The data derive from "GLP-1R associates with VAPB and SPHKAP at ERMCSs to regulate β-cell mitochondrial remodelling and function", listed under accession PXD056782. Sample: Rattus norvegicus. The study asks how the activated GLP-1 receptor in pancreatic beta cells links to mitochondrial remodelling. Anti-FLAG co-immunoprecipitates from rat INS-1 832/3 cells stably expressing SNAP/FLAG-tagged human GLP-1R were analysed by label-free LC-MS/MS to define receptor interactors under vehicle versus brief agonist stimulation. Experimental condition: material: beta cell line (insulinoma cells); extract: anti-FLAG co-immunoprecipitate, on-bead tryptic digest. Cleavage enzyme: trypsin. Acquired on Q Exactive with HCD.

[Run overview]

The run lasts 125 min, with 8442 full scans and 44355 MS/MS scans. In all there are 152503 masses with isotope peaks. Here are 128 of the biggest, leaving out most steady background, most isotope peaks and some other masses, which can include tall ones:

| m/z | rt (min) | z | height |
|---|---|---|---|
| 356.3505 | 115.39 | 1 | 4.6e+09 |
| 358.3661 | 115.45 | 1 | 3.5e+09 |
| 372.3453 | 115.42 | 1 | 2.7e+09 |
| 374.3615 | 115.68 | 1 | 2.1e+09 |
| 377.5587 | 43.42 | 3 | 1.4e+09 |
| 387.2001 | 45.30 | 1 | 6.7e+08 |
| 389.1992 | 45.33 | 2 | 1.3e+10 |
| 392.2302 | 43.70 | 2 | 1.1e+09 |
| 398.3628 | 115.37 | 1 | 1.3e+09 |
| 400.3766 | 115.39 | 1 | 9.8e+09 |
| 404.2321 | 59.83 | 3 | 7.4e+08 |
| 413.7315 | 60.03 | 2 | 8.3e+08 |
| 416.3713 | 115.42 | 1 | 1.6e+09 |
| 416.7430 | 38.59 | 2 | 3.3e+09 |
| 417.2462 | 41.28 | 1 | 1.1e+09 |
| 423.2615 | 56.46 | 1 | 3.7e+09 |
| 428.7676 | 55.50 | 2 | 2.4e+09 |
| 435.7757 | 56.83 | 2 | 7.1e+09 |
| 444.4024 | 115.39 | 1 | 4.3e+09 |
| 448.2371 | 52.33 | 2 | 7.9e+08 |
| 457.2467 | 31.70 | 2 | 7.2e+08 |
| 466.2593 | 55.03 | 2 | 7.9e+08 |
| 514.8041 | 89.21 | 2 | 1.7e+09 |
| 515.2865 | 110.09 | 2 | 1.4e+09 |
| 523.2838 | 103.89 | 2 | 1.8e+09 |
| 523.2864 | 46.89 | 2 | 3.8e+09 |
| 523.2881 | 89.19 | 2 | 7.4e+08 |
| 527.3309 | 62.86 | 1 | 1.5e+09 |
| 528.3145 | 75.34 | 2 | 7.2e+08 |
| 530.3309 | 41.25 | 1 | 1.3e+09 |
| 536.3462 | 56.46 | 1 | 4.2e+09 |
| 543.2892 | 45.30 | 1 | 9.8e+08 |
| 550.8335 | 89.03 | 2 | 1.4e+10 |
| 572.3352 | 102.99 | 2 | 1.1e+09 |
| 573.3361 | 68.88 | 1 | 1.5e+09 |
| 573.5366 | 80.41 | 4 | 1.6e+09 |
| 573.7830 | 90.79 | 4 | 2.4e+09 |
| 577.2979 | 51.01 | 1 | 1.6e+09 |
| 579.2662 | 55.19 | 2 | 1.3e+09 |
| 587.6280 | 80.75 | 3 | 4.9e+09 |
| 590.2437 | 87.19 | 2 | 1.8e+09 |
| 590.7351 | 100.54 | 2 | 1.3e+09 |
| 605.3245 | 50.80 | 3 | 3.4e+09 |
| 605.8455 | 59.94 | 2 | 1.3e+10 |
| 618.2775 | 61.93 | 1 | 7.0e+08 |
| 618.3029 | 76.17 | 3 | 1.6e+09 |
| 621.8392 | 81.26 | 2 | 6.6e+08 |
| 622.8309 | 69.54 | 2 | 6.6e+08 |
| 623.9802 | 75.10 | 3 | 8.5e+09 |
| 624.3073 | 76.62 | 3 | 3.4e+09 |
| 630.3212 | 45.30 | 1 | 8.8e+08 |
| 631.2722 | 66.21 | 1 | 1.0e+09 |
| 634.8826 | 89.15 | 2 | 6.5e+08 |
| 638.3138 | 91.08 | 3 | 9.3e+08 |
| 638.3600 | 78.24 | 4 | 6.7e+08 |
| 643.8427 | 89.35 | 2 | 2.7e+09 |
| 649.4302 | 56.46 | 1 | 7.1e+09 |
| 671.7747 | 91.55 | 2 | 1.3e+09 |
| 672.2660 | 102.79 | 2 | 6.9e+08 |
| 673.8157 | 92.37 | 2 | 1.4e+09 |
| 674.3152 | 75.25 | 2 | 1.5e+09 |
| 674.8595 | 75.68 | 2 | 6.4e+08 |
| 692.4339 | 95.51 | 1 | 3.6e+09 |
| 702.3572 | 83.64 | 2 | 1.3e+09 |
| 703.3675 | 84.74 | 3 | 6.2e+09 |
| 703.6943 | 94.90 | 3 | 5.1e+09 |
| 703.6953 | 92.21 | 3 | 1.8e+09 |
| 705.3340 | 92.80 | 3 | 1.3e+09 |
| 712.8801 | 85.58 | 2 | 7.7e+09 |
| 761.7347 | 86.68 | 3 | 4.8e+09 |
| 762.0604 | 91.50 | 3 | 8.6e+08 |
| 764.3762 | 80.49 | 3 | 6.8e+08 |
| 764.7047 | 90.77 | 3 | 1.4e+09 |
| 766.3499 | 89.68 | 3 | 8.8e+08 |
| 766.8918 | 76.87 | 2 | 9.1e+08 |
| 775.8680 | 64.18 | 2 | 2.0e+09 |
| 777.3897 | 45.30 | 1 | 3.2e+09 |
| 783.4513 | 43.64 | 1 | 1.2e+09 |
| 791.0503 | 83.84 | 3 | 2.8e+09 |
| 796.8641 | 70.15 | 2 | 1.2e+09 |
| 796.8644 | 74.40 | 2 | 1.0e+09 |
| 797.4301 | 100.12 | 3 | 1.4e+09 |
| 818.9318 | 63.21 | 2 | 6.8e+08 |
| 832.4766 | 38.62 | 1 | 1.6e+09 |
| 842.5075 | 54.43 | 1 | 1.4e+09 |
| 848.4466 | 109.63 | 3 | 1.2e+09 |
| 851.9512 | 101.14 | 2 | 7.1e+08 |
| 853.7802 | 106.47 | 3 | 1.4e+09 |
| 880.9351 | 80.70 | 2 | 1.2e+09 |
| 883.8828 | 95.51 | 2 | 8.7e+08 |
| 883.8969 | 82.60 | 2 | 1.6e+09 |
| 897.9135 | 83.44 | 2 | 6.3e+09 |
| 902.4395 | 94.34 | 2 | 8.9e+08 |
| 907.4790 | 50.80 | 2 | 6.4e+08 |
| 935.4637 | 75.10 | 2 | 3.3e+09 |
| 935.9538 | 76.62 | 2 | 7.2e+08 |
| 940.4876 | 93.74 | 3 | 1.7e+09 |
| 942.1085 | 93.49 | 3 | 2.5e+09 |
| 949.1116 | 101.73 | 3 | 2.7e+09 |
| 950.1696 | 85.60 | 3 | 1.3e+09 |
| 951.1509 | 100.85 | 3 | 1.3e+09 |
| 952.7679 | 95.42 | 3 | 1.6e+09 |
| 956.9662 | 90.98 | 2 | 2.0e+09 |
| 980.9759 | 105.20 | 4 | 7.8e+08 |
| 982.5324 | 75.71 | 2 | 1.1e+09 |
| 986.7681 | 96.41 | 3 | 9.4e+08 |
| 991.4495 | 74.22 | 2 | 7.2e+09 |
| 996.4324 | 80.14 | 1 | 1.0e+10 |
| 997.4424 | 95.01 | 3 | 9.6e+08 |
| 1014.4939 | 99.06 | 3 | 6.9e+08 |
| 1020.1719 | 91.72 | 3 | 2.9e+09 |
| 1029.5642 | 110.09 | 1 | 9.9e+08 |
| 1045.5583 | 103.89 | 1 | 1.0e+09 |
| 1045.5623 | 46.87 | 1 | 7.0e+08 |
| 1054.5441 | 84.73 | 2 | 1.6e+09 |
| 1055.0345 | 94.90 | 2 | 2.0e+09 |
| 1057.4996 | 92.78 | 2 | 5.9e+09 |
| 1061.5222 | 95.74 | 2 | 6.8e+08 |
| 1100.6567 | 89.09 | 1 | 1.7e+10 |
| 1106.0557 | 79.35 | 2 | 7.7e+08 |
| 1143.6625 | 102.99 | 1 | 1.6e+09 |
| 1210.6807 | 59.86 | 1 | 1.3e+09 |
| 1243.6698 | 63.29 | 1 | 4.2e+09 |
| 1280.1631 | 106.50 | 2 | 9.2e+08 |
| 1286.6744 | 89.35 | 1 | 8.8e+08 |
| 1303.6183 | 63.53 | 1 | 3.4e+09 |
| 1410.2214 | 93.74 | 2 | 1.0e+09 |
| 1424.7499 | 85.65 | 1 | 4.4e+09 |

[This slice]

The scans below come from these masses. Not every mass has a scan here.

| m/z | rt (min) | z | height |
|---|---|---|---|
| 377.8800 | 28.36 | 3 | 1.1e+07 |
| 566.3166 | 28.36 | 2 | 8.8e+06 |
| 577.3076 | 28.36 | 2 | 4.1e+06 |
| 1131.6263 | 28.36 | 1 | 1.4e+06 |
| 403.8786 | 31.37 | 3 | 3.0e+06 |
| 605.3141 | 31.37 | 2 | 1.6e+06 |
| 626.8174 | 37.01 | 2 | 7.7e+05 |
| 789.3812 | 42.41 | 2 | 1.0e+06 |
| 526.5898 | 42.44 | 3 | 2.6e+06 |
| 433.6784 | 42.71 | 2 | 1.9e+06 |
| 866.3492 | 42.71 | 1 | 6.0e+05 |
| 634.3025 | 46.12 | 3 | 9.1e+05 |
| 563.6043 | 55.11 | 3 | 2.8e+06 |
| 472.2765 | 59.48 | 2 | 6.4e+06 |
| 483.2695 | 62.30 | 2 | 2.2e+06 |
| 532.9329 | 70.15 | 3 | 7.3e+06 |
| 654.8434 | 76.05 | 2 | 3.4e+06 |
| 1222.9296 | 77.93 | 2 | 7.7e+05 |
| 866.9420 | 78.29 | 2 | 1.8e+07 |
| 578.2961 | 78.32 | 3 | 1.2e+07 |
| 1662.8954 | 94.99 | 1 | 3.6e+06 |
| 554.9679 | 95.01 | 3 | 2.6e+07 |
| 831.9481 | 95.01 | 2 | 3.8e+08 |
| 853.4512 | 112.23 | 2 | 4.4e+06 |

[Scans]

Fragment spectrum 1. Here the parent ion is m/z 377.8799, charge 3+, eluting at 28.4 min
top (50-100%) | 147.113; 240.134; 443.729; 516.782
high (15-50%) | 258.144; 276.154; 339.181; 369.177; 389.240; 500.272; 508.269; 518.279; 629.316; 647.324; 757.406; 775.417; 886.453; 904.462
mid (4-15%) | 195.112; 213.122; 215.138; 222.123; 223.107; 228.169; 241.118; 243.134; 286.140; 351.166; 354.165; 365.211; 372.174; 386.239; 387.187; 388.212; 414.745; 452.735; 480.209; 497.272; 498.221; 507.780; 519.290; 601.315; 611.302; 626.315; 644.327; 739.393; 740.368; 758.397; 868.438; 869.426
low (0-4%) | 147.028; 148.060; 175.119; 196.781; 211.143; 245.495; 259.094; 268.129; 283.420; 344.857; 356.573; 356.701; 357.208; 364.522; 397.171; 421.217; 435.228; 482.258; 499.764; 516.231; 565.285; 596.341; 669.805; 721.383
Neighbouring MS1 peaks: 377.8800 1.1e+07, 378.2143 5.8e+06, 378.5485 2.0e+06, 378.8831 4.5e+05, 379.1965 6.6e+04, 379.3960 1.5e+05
Candidate: VKEKEELEK - high
Annotated peaks:
147.113: y1
211.143: b2-NH3
215.138: EL-CO internal
228.169: b2
243.134: EL internal
258.144: y2-H2O
259.094: EE internal
276.154: y2
344.857: y8^3+
354.165: EEL-H2O internal
357.208: b3
369.177: EKE-H2O internal
372.174: EEL internal
386.239: KEK internal
387.187: EKE internal
388.212: y6^2+
389.240: y3
443.729: y7-H2O^2+
452.735: y7^2+
500.272: y4-H2O
507.780: y8-H2O^2+
508.269: y8-NH3^2+
516.231: EKEE internal
516.782: y8^2+
518.279: y4
596.341: b5-H2O
629.316: y5-H2O
647.324: y5
757.406: y6-H2O
758.397: y6-NH3
775.417: y6
886.453: y7-H2O
904.462: y7

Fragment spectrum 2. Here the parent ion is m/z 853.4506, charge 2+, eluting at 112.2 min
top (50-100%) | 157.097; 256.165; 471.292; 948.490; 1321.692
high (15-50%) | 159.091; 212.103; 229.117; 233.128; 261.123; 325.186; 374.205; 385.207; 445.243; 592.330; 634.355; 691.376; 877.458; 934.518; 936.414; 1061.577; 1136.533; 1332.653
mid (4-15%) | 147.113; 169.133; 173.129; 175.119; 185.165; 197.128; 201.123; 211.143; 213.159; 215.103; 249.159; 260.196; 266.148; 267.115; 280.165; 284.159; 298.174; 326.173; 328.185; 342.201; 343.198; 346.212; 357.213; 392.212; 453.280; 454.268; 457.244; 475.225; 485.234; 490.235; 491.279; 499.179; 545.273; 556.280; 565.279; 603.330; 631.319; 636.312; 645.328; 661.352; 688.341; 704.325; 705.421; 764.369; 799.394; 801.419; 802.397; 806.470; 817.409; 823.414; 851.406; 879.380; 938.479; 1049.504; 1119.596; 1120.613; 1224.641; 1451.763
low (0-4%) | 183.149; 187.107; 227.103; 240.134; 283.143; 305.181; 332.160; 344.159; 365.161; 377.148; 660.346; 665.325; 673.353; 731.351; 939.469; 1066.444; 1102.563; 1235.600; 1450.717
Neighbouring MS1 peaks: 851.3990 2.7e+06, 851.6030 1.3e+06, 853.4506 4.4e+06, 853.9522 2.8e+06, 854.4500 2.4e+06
Candidate: (+43.01)-IVEPYIAWGYPNLK - fairly high
Annotated peaks:
147.113: y1
157.097: b1
159.091: Imm-W
201.123: VE-CO internal
212.103: PN internal
227.103: EP internal
229.117: VE internal
233.128: PY-CO internal
256.165: b2
260.196: y2
261.123: PY internal
325.186: PNL internal
326.173: VEP internal
357.213: a3
374.205: PYI internal
385.207: b3
445.243: PYIA internal
453.280: y4-H2O
454.268: y4-NH3
471.292: y4
631.319: PYIAW internal
634.355: y5
645.328: b5
661.352: y11^2+
688.341: PYIAWG internal
691.376: y6
877.458: y7
948.490: y8
1061.577: y9
1224.641: y10
1235.600: b10
1321.692: y11
1332.653: b11

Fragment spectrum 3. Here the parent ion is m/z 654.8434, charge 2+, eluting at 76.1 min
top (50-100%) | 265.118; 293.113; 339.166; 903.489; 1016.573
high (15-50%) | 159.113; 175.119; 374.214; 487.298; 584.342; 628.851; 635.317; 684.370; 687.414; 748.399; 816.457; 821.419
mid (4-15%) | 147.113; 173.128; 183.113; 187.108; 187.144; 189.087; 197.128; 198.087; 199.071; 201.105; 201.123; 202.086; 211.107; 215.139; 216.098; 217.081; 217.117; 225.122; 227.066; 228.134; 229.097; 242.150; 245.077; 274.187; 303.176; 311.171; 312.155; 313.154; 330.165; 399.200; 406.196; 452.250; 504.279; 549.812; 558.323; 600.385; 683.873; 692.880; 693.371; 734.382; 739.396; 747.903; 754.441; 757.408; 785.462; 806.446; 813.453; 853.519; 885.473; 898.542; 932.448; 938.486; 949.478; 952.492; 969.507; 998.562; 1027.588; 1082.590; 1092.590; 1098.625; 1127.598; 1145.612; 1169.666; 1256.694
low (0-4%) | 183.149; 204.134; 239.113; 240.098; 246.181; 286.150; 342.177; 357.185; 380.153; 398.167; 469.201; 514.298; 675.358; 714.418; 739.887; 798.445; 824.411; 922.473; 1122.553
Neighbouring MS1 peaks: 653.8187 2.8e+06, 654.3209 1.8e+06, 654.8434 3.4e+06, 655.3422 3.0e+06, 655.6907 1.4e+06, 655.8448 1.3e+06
Candidate: YEISESLLAQR - high
Annotated peaks:
173.128: IS-CO internal
175.119: y1
183.113: IS-H2O internal
189.087: SE-CO internal
199.071: SE-H2O internal
201.123: IS internal
217.081: SE internal
265.118: a2
286.150: y2-NH3
293.113: b2
303.176: y2
312.155: EIS-H2O internal
330.165: EIS internal
357.185: y3-NH3
374.214: y3
406.196: b3
452.250: y8^2+
487.298: y4
600.385: y5
687.414: y6
798.445: y7-H2O
816.457: y7
885.473: y8-H2O
903.489: y8
998.562: y9-H2O
1016.573: y9
1127.598: y10-H2O
1145.612: y10
Probably co-isolated: NNLYLQMSSLK (2+, m/z 655.84): y1 147.113, b3 342.177, y7 806.446, y8 969.507, y9 1082.590

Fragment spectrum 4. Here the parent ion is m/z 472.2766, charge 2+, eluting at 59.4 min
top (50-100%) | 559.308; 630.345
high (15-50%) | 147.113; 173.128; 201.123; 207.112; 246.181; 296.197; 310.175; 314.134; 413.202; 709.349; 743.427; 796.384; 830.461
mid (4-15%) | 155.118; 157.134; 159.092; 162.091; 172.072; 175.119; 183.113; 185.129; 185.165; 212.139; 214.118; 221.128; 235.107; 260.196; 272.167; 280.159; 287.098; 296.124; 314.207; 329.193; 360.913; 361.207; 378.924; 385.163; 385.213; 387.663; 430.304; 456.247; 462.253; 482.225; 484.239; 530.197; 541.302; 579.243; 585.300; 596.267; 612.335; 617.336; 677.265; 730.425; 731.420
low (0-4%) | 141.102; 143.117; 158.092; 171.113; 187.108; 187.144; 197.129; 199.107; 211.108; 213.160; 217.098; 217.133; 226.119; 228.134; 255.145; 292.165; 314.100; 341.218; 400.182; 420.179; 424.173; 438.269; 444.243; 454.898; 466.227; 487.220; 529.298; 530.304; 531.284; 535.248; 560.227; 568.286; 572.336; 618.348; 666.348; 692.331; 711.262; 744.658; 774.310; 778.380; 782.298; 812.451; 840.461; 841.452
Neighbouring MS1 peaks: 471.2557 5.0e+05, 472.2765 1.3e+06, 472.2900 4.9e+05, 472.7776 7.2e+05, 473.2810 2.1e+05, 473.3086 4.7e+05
Candidate: LSLAPTDVK - high
Annotated peaks:
147.113: y1
157.134: LA-CO internal
171.113: PT-CO internal
173.128: a2
183.113: b2-H2O
185.129: LA internal
199.107: PT internal
201.123: b2
246.181: y2
280.159: y5^2+
296.124: PTD-H2O internal
296.197: b3-H2O
314.134: PTD internal
314.207: b3
361.207: y3
413.202: PTDV internal
444.243: y4-H2O
462.253: y4
541.302: y5-H2O
559.308: y5
612.335: y6-H2O
630.345: y6
743.427: y7
812.451: y8-H2O
830.461: y8

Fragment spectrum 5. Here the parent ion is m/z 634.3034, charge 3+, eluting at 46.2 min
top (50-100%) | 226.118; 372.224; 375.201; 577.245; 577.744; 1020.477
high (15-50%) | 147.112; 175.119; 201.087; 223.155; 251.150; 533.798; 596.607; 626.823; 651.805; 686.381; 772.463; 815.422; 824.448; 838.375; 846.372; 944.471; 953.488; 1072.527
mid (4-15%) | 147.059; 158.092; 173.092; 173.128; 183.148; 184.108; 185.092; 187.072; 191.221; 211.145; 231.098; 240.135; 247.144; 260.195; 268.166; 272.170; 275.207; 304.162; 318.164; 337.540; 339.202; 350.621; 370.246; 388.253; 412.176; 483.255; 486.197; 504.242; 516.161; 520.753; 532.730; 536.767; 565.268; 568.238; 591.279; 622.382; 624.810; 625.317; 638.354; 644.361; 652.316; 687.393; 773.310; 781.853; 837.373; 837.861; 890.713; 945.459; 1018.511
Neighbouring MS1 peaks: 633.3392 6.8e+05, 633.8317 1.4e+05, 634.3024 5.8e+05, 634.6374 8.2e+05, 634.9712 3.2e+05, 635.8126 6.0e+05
Candidate: LPQMETEGAEEGKEPQK - high
Annotated peaks:
147.112: y1
183.148: a2
211.145: b2
339.202: b3
372.224: y3
483.255: y4-H2O
536.767: y10^2+
596.607: y16^3+
651.805: y12^2+
686.381: y6
781.853: y14^2+
815.422: y7
837.373: y15-NH3^2+
944.471: y8
1072.527: y10

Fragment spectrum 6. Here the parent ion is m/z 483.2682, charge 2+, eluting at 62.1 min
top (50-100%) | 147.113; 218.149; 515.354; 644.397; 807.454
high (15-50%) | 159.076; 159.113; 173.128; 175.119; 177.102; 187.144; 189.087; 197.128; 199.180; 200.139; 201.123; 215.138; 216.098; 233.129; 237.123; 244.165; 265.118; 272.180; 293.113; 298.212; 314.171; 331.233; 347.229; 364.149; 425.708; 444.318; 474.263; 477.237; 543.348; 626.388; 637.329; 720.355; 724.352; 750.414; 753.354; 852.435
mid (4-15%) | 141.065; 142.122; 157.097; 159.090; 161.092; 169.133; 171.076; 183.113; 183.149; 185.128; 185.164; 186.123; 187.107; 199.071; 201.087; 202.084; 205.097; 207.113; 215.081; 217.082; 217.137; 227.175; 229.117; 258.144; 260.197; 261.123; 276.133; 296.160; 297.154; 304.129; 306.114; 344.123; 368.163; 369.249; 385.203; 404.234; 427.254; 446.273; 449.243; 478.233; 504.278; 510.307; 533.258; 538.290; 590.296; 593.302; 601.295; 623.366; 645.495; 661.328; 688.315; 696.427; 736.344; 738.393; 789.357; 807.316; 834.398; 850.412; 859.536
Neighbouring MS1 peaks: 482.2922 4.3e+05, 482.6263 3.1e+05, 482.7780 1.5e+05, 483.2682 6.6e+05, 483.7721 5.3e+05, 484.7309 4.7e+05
Candidate: GTYEALLAK - high
Annotated peaks:
141.065: b2-H2O
147.113: y1
159.076: b2
200.139: y2-H2O
201.123: y2-NH3
218.149: y2
296.160: EAL-H2O internal
298.212: ALL internal
304.129: b3-H2O
314.171: EAL internal
331.233: y3
364.149: YEA internal
369.249: ALLA internal
404.234: y7^2+
427.254: EALL internal
444.318: y4
474.263: prec-H2O^2+
477.237: YEAL internal
515.354: y5
626.388: y6-H2O
644.397: y6
807.454: y7

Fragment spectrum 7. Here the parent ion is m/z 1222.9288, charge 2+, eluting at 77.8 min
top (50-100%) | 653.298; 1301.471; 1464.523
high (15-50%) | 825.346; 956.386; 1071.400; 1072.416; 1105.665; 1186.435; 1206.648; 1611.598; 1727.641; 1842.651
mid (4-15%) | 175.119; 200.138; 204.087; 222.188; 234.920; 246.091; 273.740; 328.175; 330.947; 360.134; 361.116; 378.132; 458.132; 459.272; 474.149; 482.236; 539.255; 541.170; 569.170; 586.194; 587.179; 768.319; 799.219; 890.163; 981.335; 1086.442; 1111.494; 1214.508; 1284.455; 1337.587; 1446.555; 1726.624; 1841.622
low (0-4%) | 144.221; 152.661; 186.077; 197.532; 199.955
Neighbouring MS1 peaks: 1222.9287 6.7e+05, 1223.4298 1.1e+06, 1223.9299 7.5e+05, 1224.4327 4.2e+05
Candidate: GGMNDEDDFYDDDMGDGGGGSYR - high
Annotated peaks:
175.119: y1
246.091: b3
360.134: b4
361.116: MND internal
458.132: b5-NH3
474.149: NDED internal
482.236: y4
539.255: y5
586.194: b6-H2O
587.179: b6-NH3
653.298: y7
768.319: y8
825.346: y9
956.386: y10
981.335: b9
1071.400: y11
1186.435: y12
1284.455: y13-NH3
1301.471: y13
1464.523: y14
1611.598: y15
1726.624: y16
1841.622: y17

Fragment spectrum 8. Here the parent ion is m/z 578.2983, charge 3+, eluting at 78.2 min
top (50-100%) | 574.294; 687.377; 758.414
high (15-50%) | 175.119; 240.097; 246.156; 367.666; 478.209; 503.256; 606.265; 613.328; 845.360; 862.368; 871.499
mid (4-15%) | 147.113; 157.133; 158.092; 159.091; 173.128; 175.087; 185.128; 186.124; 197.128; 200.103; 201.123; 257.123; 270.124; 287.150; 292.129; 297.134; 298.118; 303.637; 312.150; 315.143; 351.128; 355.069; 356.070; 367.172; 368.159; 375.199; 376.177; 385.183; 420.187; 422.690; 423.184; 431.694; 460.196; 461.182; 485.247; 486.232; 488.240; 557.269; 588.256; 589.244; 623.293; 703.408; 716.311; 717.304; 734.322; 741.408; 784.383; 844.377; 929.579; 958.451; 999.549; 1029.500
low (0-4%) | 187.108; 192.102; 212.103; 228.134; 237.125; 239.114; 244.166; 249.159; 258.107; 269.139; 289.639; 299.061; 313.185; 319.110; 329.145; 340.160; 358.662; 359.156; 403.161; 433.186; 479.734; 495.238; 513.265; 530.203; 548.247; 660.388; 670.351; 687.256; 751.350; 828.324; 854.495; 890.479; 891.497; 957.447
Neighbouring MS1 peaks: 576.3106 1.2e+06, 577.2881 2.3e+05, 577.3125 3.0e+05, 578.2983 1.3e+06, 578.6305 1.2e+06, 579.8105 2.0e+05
Candidate: QWYQQQLALAQEAR - high
Annotated peaks:
157.133: LA-CO internal
158.092: y1-NH3
159.091: Imm-W
175.119: y1
185.128: LA internal
200.103: AQ internal
240.097: QE-H2O internal
246.156: y2
257.123: QQ internal
258.107: QE internal
287.150: a2
292.129: YQ internal
297.134: b2-H2O
298.118: b2-NH3
313.185: QLA internal
315.143: b2
329.145: AQE internal
375.199: y3
385.183: QQQ internal
420.187: YQQ internal
460.196: b3-H2O
461.182: b3-NH3
478.209: b3
485.247: y4-H2O
486.232: y4-NH3
503.256: y4
548.247: YQQQ internal
557.269: y5-NH3
574.294: y5
588.256: b4-H2O
589.244: b4-NH3
606.265: b4
670.351: y6-NH3
687.377: y6
716.311: b5-H2O
717.304: b5-NH3
734.322: b5
758.414: y7
844.377: b6-H2O
845.360: b6-NH3
871.499: y8
957.447: b7-H2O
999.549: y9

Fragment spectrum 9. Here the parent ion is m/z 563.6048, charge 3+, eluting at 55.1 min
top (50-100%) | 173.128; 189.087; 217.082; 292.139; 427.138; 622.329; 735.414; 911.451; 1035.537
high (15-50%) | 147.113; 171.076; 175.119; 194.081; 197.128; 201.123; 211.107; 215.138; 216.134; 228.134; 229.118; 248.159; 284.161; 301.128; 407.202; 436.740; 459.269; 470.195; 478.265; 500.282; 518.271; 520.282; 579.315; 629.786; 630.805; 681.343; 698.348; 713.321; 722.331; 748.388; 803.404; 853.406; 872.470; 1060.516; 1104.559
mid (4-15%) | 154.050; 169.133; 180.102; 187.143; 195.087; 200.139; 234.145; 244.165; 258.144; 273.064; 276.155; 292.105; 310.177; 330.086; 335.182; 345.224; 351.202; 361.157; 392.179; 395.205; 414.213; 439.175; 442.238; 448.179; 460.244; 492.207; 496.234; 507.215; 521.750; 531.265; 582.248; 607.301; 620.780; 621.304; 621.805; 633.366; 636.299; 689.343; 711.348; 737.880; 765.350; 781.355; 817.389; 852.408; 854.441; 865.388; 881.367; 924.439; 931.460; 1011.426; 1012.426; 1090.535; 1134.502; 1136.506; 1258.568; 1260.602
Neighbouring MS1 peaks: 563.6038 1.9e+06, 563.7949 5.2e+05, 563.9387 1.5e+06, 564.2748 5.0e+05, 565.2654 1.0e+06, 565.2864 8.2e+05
Candidate: VESLPGDHGTSFPDTK isolated at M+2 - medium
Annotated peaks:
147.113: y1
201.123: a2
211.107: b2-H2O
229.118: b2
248.159: y2
460.244: y4
607.301: y5
620.780: y12-H2O^2+
629.786: y12^2+
817.389: b8-H2O
852.408: y8
853.406: y8 iso1
1258.568: y12

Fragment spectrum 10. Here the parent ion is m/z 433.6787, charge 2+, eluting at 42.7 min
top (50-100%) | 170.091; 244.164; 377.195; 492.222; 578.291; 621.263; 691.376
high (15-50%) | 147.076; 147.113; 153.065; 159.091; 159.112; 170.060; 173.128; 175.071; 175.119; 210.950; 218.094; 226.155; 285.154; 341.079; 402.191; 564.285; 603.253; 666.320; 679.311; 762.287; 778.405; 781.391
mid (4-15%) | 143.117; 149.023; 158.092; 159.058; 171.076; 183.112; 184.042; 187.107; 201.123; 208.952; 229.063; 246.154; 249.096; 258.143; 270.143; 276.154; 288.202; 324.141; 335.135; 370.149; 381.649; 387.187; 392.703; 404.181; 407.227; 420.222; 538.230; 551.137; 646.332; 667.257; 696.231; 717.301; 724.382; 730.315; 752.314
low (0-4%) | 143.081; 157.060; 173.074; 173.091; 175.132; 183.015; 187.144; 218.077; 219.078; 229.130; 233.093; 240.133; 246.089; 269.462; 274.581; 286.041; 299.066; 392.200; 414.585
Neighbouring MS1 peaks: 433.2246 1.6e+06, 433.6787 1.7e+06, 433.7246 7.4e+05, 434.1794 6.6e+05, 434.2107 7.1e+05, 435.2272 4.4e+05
Candidate: NMEDMAR - high
Annotated peaks:
158.092: y1-NH3
175.119: y1
218.094: a2
229.063: b2-NH3
229.130: y2-NH3
246.089: b2
246.154: y2
377.195: y3
492.222: y4
603.253: y5-H2O
621.263: y5

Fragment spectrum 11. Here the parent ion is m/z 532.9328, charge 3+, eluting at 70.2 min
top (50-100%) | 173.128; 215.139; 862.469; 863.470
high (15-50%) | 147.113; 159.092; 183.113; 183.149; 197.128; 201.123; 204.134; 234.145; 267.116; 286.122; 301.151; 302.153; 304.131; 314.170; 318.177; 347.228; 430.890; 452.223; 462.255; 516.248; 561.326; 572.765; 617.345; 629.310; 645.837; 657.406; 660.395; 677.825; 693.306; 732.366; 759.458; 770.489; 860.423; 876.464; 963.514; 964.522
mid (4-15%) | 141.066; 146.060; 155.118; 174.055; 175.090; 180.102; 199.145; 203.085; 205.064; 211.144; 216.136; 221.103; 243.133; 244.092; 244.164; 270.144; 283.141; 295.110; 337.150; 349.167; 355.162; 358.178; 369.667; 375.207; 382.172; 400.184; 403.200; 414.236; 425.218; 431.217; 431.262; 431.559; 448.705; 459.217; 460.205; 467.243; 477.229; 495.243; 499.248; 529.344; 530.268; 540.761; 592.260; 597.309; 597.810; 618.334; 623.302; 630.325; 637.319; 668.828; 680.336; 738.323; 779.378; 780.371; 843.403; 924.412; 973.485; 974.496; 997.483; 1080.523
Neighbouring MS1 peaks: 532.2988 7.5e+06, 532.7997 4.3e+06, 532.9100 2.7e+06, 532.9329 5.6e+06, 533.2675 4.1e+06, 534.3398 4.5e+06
Candidate: ELPIM(+15.99)HQDWLNGK - high
Annotated peaks:
147.113: y1
159.092: Imm-W
204.134: y2
215.139: a2
216.136: y4^2+
243.133: b2
301.151: y3-NH3
318.177: y3
358.178: y6-NH3^2+
414.236: y4-NH3
431.262: y4
452.223: y11^3+
499.248: y8^2+
540.761: y9-CH4SO^2+
572.765: y9^2+
597.309: y10-CH4SO^2+
597.810: y10-CH4SO^2+ iso1
617.345: y5
629.310: y10^2+
645.837: y11-CH4SO^2+
668.828: y11-H2O^2+
677.825: y11^2+
732.366: y6
738.323: PIM(+15.99)HQD internal
843.403: y7-NH3
860.423: y7
997.483: y8
1080.523: y9-CH4SO

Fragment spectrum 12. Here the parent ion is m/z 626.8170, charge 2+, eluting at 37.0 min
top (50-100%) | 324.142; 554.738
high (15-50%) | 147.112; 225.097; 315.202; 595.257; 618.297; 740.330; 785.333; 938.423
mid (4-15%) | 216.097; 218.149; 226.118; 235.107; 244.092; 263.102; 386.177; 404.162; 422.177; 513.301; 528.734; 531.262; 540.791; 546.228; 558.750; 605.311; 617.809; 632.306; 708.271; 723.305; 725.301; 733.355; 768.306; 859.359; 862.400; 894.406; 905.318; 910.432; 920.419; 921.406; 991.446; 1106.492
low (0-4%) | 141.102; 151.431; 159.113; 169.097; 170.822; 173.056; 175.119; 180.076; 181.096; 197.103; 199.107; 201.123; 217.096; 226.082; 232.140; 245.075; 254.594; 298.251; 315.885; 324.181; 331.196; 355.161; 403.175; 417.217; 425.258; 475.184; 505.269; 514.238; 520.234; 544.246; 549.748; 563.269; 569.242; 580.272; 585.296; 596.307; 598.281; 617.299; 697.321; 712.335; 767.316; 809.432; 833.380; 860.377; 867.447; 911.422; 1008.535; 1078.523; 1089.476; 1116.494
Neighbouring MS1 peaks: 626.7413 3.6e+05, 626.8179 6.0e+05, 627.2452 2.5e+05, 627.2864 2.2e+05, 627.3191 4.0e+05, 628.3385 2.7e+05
Candidate: (+43.01)-EGRPQEPTPAK - medium
Annotated peaks:
147.112: y1
173.056: b1
201.123: y2-NH3
218.149: y2
315.202: y3
355.161: PQE internal
386.177: b3
513.301: y5
540.791: y10^2+
617.809: prec-H2O^2+
618.297: prec-NH3^2+
712.335: a6
723.305: b6-NH3
740.330: b6
867.447: y8
910.432: a8
920.419: b8-H2O
921.406: b8-NH3
938.423: b8

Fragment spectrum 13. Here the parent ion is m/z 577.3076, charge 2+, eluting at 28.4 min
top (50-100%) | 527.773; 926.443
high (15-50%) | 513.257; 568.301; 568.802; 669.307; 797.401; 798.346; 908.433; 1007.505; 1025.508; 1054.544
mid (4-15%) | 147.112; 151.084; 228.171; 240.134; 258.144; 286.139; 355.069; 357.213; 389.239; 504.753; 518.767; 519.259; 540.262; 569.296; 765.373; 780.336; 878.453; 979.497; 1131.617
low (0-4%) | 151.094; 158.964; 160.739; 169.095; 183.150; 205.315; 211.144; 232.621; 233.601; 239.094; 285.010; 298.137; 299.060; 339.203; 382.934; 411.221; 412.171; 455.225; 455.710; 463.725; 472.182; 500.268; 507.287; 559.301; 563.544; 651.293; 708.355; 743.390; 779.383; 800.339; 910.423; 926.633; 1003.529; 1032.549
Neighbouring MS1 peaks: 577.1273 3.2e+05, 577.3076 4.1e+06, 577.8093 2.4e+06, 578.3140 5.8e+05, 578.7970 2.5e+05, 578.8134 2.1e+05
Compared with scan 1, the neutral mass is about 21.98 Da heavier. The peaks in common include scan 1's b2, b3 and y1. Moved by the same mass: that scan's y2 to 298.137, y3 to 411.221, y4 to 540.262, y5 to 669.307, y6 to 797.401.
Candidate: VKEKEELEK plus a sodium ion in place of a proton (+21.982 Da), site not determined - fairly high
Annotated peaks:
147.112: y1
211.144: b2-NH3
228.171: b2
240.134: KE-H2O internal
258.144: KE internal
298.137: y2
339.203: b3-H2O
357.213: b3
411.221: y3
463.725: y7^2+
500.268: KEEL internal
518.767: y8-H2O^2+
519.259: y8-NH3^2+
527.773: y8^2+
540.262: y4
568.301: prec-H2O^2+
568.802: prec-H2O^2+ iso1
651.293: y5-H2O
669.307: y5
743.390: b6
779.383: y6-H2O
797.401: y6
908.433: y7-H2O
926.443: y7
1007.505: b8
1054.544: y8

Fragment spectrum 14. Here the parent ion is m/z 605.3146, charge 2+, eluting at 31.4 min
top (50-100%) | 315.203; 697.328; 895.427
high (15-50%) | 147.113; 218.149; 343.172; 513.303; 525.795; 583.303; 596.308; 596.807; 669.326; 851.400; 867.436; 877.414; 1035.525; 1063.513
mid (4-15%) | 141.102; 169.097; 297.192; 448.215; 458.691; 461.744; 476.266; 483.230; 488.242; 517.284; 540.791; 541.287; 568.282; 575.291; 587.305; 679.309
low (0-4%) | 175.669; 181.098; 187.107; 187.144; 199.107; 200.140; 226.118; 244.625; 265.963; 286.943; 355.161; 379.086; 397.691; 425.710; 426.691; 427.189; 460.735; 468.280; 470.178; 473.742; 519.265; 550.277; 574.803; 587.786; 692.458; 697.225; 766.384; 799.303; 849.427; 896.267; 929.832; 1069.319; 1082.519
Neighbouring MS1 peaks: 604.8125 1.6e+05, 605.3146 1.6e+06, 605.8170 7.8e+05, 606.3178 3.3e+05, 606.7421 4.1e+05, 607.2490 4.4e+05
Candidate: EGRPQEPTPAK - high
Annotated peaks:
141.102: PA-CO internal
147.113: y1
169.097: PA internal
181.098: PT-H2O internal
199.107: PT internal
200.140: y2-H2O
218.149: y2
226.118: PQ internal
297.192: y3-H2O
315.203: y3
343.172: b3
355.161: PQE internal
397.691: b7^2+
448.215: b8^2+
513.303: y5
540.791: y10^2+
550.277: b5-H2O
568.282: b5
596.308: prec-H2O^2+
596.807: prec-NH3^2+
669.326: a6
679.309: b6-H2O
697.328: b6
877.414: b8-H2O
895.427: b8
1035.525: a10
1063.513: b10

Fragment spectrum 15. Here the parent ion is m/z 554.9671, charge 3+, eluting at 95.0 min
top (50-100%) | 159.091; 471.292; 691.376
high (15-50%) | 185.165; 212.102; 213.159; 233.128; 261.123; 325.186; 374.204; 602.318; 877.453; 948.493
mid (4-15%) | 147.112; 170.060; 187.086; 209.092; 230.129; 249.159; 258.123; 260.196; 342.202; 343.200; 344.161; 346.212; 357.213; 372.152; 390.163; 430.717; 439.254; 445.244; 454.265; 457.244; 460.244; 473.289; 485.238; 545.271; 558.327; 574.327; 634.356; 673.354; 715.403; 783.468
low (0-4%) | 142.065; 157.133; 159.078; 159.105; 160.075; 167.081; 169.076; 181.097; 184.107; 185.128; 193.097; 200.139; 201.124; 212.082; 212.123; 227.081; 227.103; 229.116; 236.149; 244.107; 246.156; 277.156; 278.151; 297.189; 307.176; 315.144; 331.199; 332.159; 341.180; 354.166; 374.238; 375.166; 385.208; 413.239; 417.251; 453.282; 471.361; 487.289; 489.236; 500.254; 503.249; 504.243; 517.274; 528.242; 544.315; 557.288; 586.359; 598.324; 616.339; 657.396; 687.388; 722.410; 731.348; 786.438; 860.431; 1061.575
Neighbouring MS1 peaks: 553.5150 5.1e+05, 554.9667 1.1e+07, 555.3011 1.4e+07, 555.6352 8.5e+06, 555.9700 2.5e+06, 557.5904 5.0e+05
Compared with scan 2, the neutral mass is about 43.01 Da lighter. Shared peaks include scan 2's y1, y2, y4, y5, y6, y7, y8 and y9. Shifted by that mass: that scan's b2 to 213.159, b3 to 342.202, b5 to 602.318.
Candidate: IVEPYIAWGYPNLK - high
Annotated peaks:
147.112: y1
157.133: IA-CO internal
159.091: Imm-W
184.107: PN-CO internal
185.128: IA internal
185.165: a2
201.124: VE-CO internal
209.092: EP-H2O internal
212.102: PN internal
213.159: b2
227.103: EP internal
229.116: VE internal
230.129: AW-CO internal
233.128: PY-CO internal
236.149: y4^2+
244.107: WG internal
249.159: YI-CO internal
258.123: AW internal
260.196: y2
261.123: PY internal
277.156: YI internal
315.144: AWG internal
325.186: PNL internal
342.202: b3
357.213: y3-NH3
372.152: EPY-H2O internal
374.204: PYI internal
374.238: y3
375.166: YPN internal
390.163: EPY internal
430.717: y7-NH3^2+
439.254: b4
445.244: PYIA internal
453.282: y4-H2O
454.265: y4-NH3
471.292: y4
489.236: VEPY internal
503.249: EPYI internal
517.274: y13^3+
602.318: b5
634.356: y5
691.376: y6
715.403: b6
786.438: b7
860.431: y7-NH3
877.453: y7
948.493: y8
1061.575: y9

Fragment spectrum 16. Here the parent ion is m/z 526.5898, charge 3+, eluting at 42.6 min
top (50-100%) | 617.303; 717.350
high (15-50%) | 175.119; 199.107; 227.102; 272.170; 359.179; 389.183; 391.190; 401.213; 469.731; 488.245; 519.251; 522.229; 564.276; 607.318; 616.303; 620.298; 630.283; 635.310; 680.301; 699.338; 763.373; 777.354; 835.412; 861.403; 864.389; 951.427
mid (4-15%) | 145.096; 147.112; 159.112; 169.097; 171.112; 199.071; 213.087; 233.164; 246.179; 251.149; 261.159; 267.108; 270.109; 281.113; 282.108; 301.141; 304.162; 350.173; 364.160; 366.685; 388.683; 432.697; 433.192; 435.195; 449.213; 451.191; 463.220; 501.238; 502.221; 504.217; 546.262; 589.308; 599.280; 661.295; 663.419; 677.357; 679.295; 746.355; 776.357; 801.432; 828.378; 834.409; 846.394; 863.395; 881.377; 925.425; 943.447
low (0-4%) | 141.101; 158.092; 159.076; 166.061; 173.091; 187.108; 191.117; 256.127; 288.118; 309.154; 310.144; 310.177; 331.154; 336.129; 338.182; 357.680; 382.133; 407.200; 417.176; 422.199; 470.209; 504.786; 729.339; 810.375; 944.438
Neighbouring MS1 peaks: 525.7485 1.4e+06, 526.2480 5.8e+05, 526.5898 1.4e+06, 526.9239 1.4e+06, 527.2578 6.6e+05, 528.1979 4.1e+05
Candidate: APEHSIPEPTQTDR - high
Annotated peaks:
141.101: a2
158.092: y1-NH3
169.097: b2
171.112: PT-CO internal
175.119: y1
199.107: PT internal
227.102: PE internal
267.108: EH internal
309.154: b6-H2O^2+
338.182: HSI internal
350.173: y6-H2O^2+
357.680: b7-H2O^2+
359.179: y6^2+
364.160: PEH internal
366.685: b7^2+
391.190: y3
407.200: a4
422.199: b8-H2O^2+
435.195: b4
451.191: PEHS internal
463.220: y8-H2O^2+
501.238: y4-H2O
502.221: y4-NH3
504.217: b5-H2O
519.251: y4
522.229: b5
564.276: PEHSI internal
607.318: a6
617.303: b6-H2O
620.298: y5
635.310: b6
699.338: y6-H2O
717.350: y6
828.378: y7-H2O
846.394: y7
861.403: b8
925.425: y8-H2O
943.447: y8

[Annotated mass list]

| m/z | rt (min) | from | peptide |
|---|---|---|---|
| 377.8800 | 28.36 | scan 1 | VKEKEELEK |
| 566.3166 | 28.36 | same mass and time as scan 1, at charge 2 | VKEKEELEK |
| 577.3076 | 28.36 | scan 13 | VKEKEELEK and a sodium ion in place of a proton (+21.982 Da), position not fixed by the fragments |
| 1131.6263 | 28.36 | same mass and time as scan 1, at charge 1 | VKEKEELEK |
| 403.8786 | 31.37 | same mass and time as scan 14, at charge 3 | EGRPQEPTPAK |
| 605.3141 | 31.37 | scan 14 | EGRPQEPTPAK |
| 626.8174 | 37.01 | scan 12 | (+43.01)-EGRPQEPTPAK (uncertain) |
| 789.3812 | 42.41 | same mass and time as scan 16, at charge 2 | APEHSIPEPTQTDR |
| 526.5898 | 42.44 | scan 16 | APEHSIPEPTQTDR |
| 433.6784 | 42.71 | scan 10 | NMEDMAR |
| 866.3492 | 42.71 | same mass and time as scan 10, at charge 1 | NMEDMAR |
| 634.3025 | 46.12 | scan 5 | LPQMETEGAEEGKEPQK |
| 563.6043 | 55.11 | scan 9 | VESLPGDHGTSFPDTK isolated at M+2 (uncertain) |
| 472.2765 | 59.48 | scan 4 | LSLAPTDVK |
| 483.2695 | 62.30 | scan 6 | GTYEALLAK |
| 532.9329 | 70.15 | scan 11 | ELPIM(+15.99)HQDWLNGK |
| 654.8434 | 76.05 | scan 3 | YEISESLLAQR |
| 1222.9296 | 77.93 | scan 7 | GGMNDEDDFYDDDMGDGGGGSYR |
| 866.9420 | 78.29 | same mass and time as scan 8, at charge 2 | QWYQQQLALAQEAR |
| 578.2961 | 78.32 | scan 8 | QWYQQQLALAQEAR |
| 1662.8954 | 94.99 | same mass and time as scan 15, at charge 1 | IVEPYIAWGYPNLK |
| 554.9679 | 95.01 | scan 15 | IVEPYIAWGYPNLK |
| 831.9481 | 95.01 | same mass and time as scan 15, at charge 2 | IVEPYIAWGYPNLK |
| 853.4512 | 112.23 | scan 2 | (+43.01)-IVEPYIAWGYPNLK |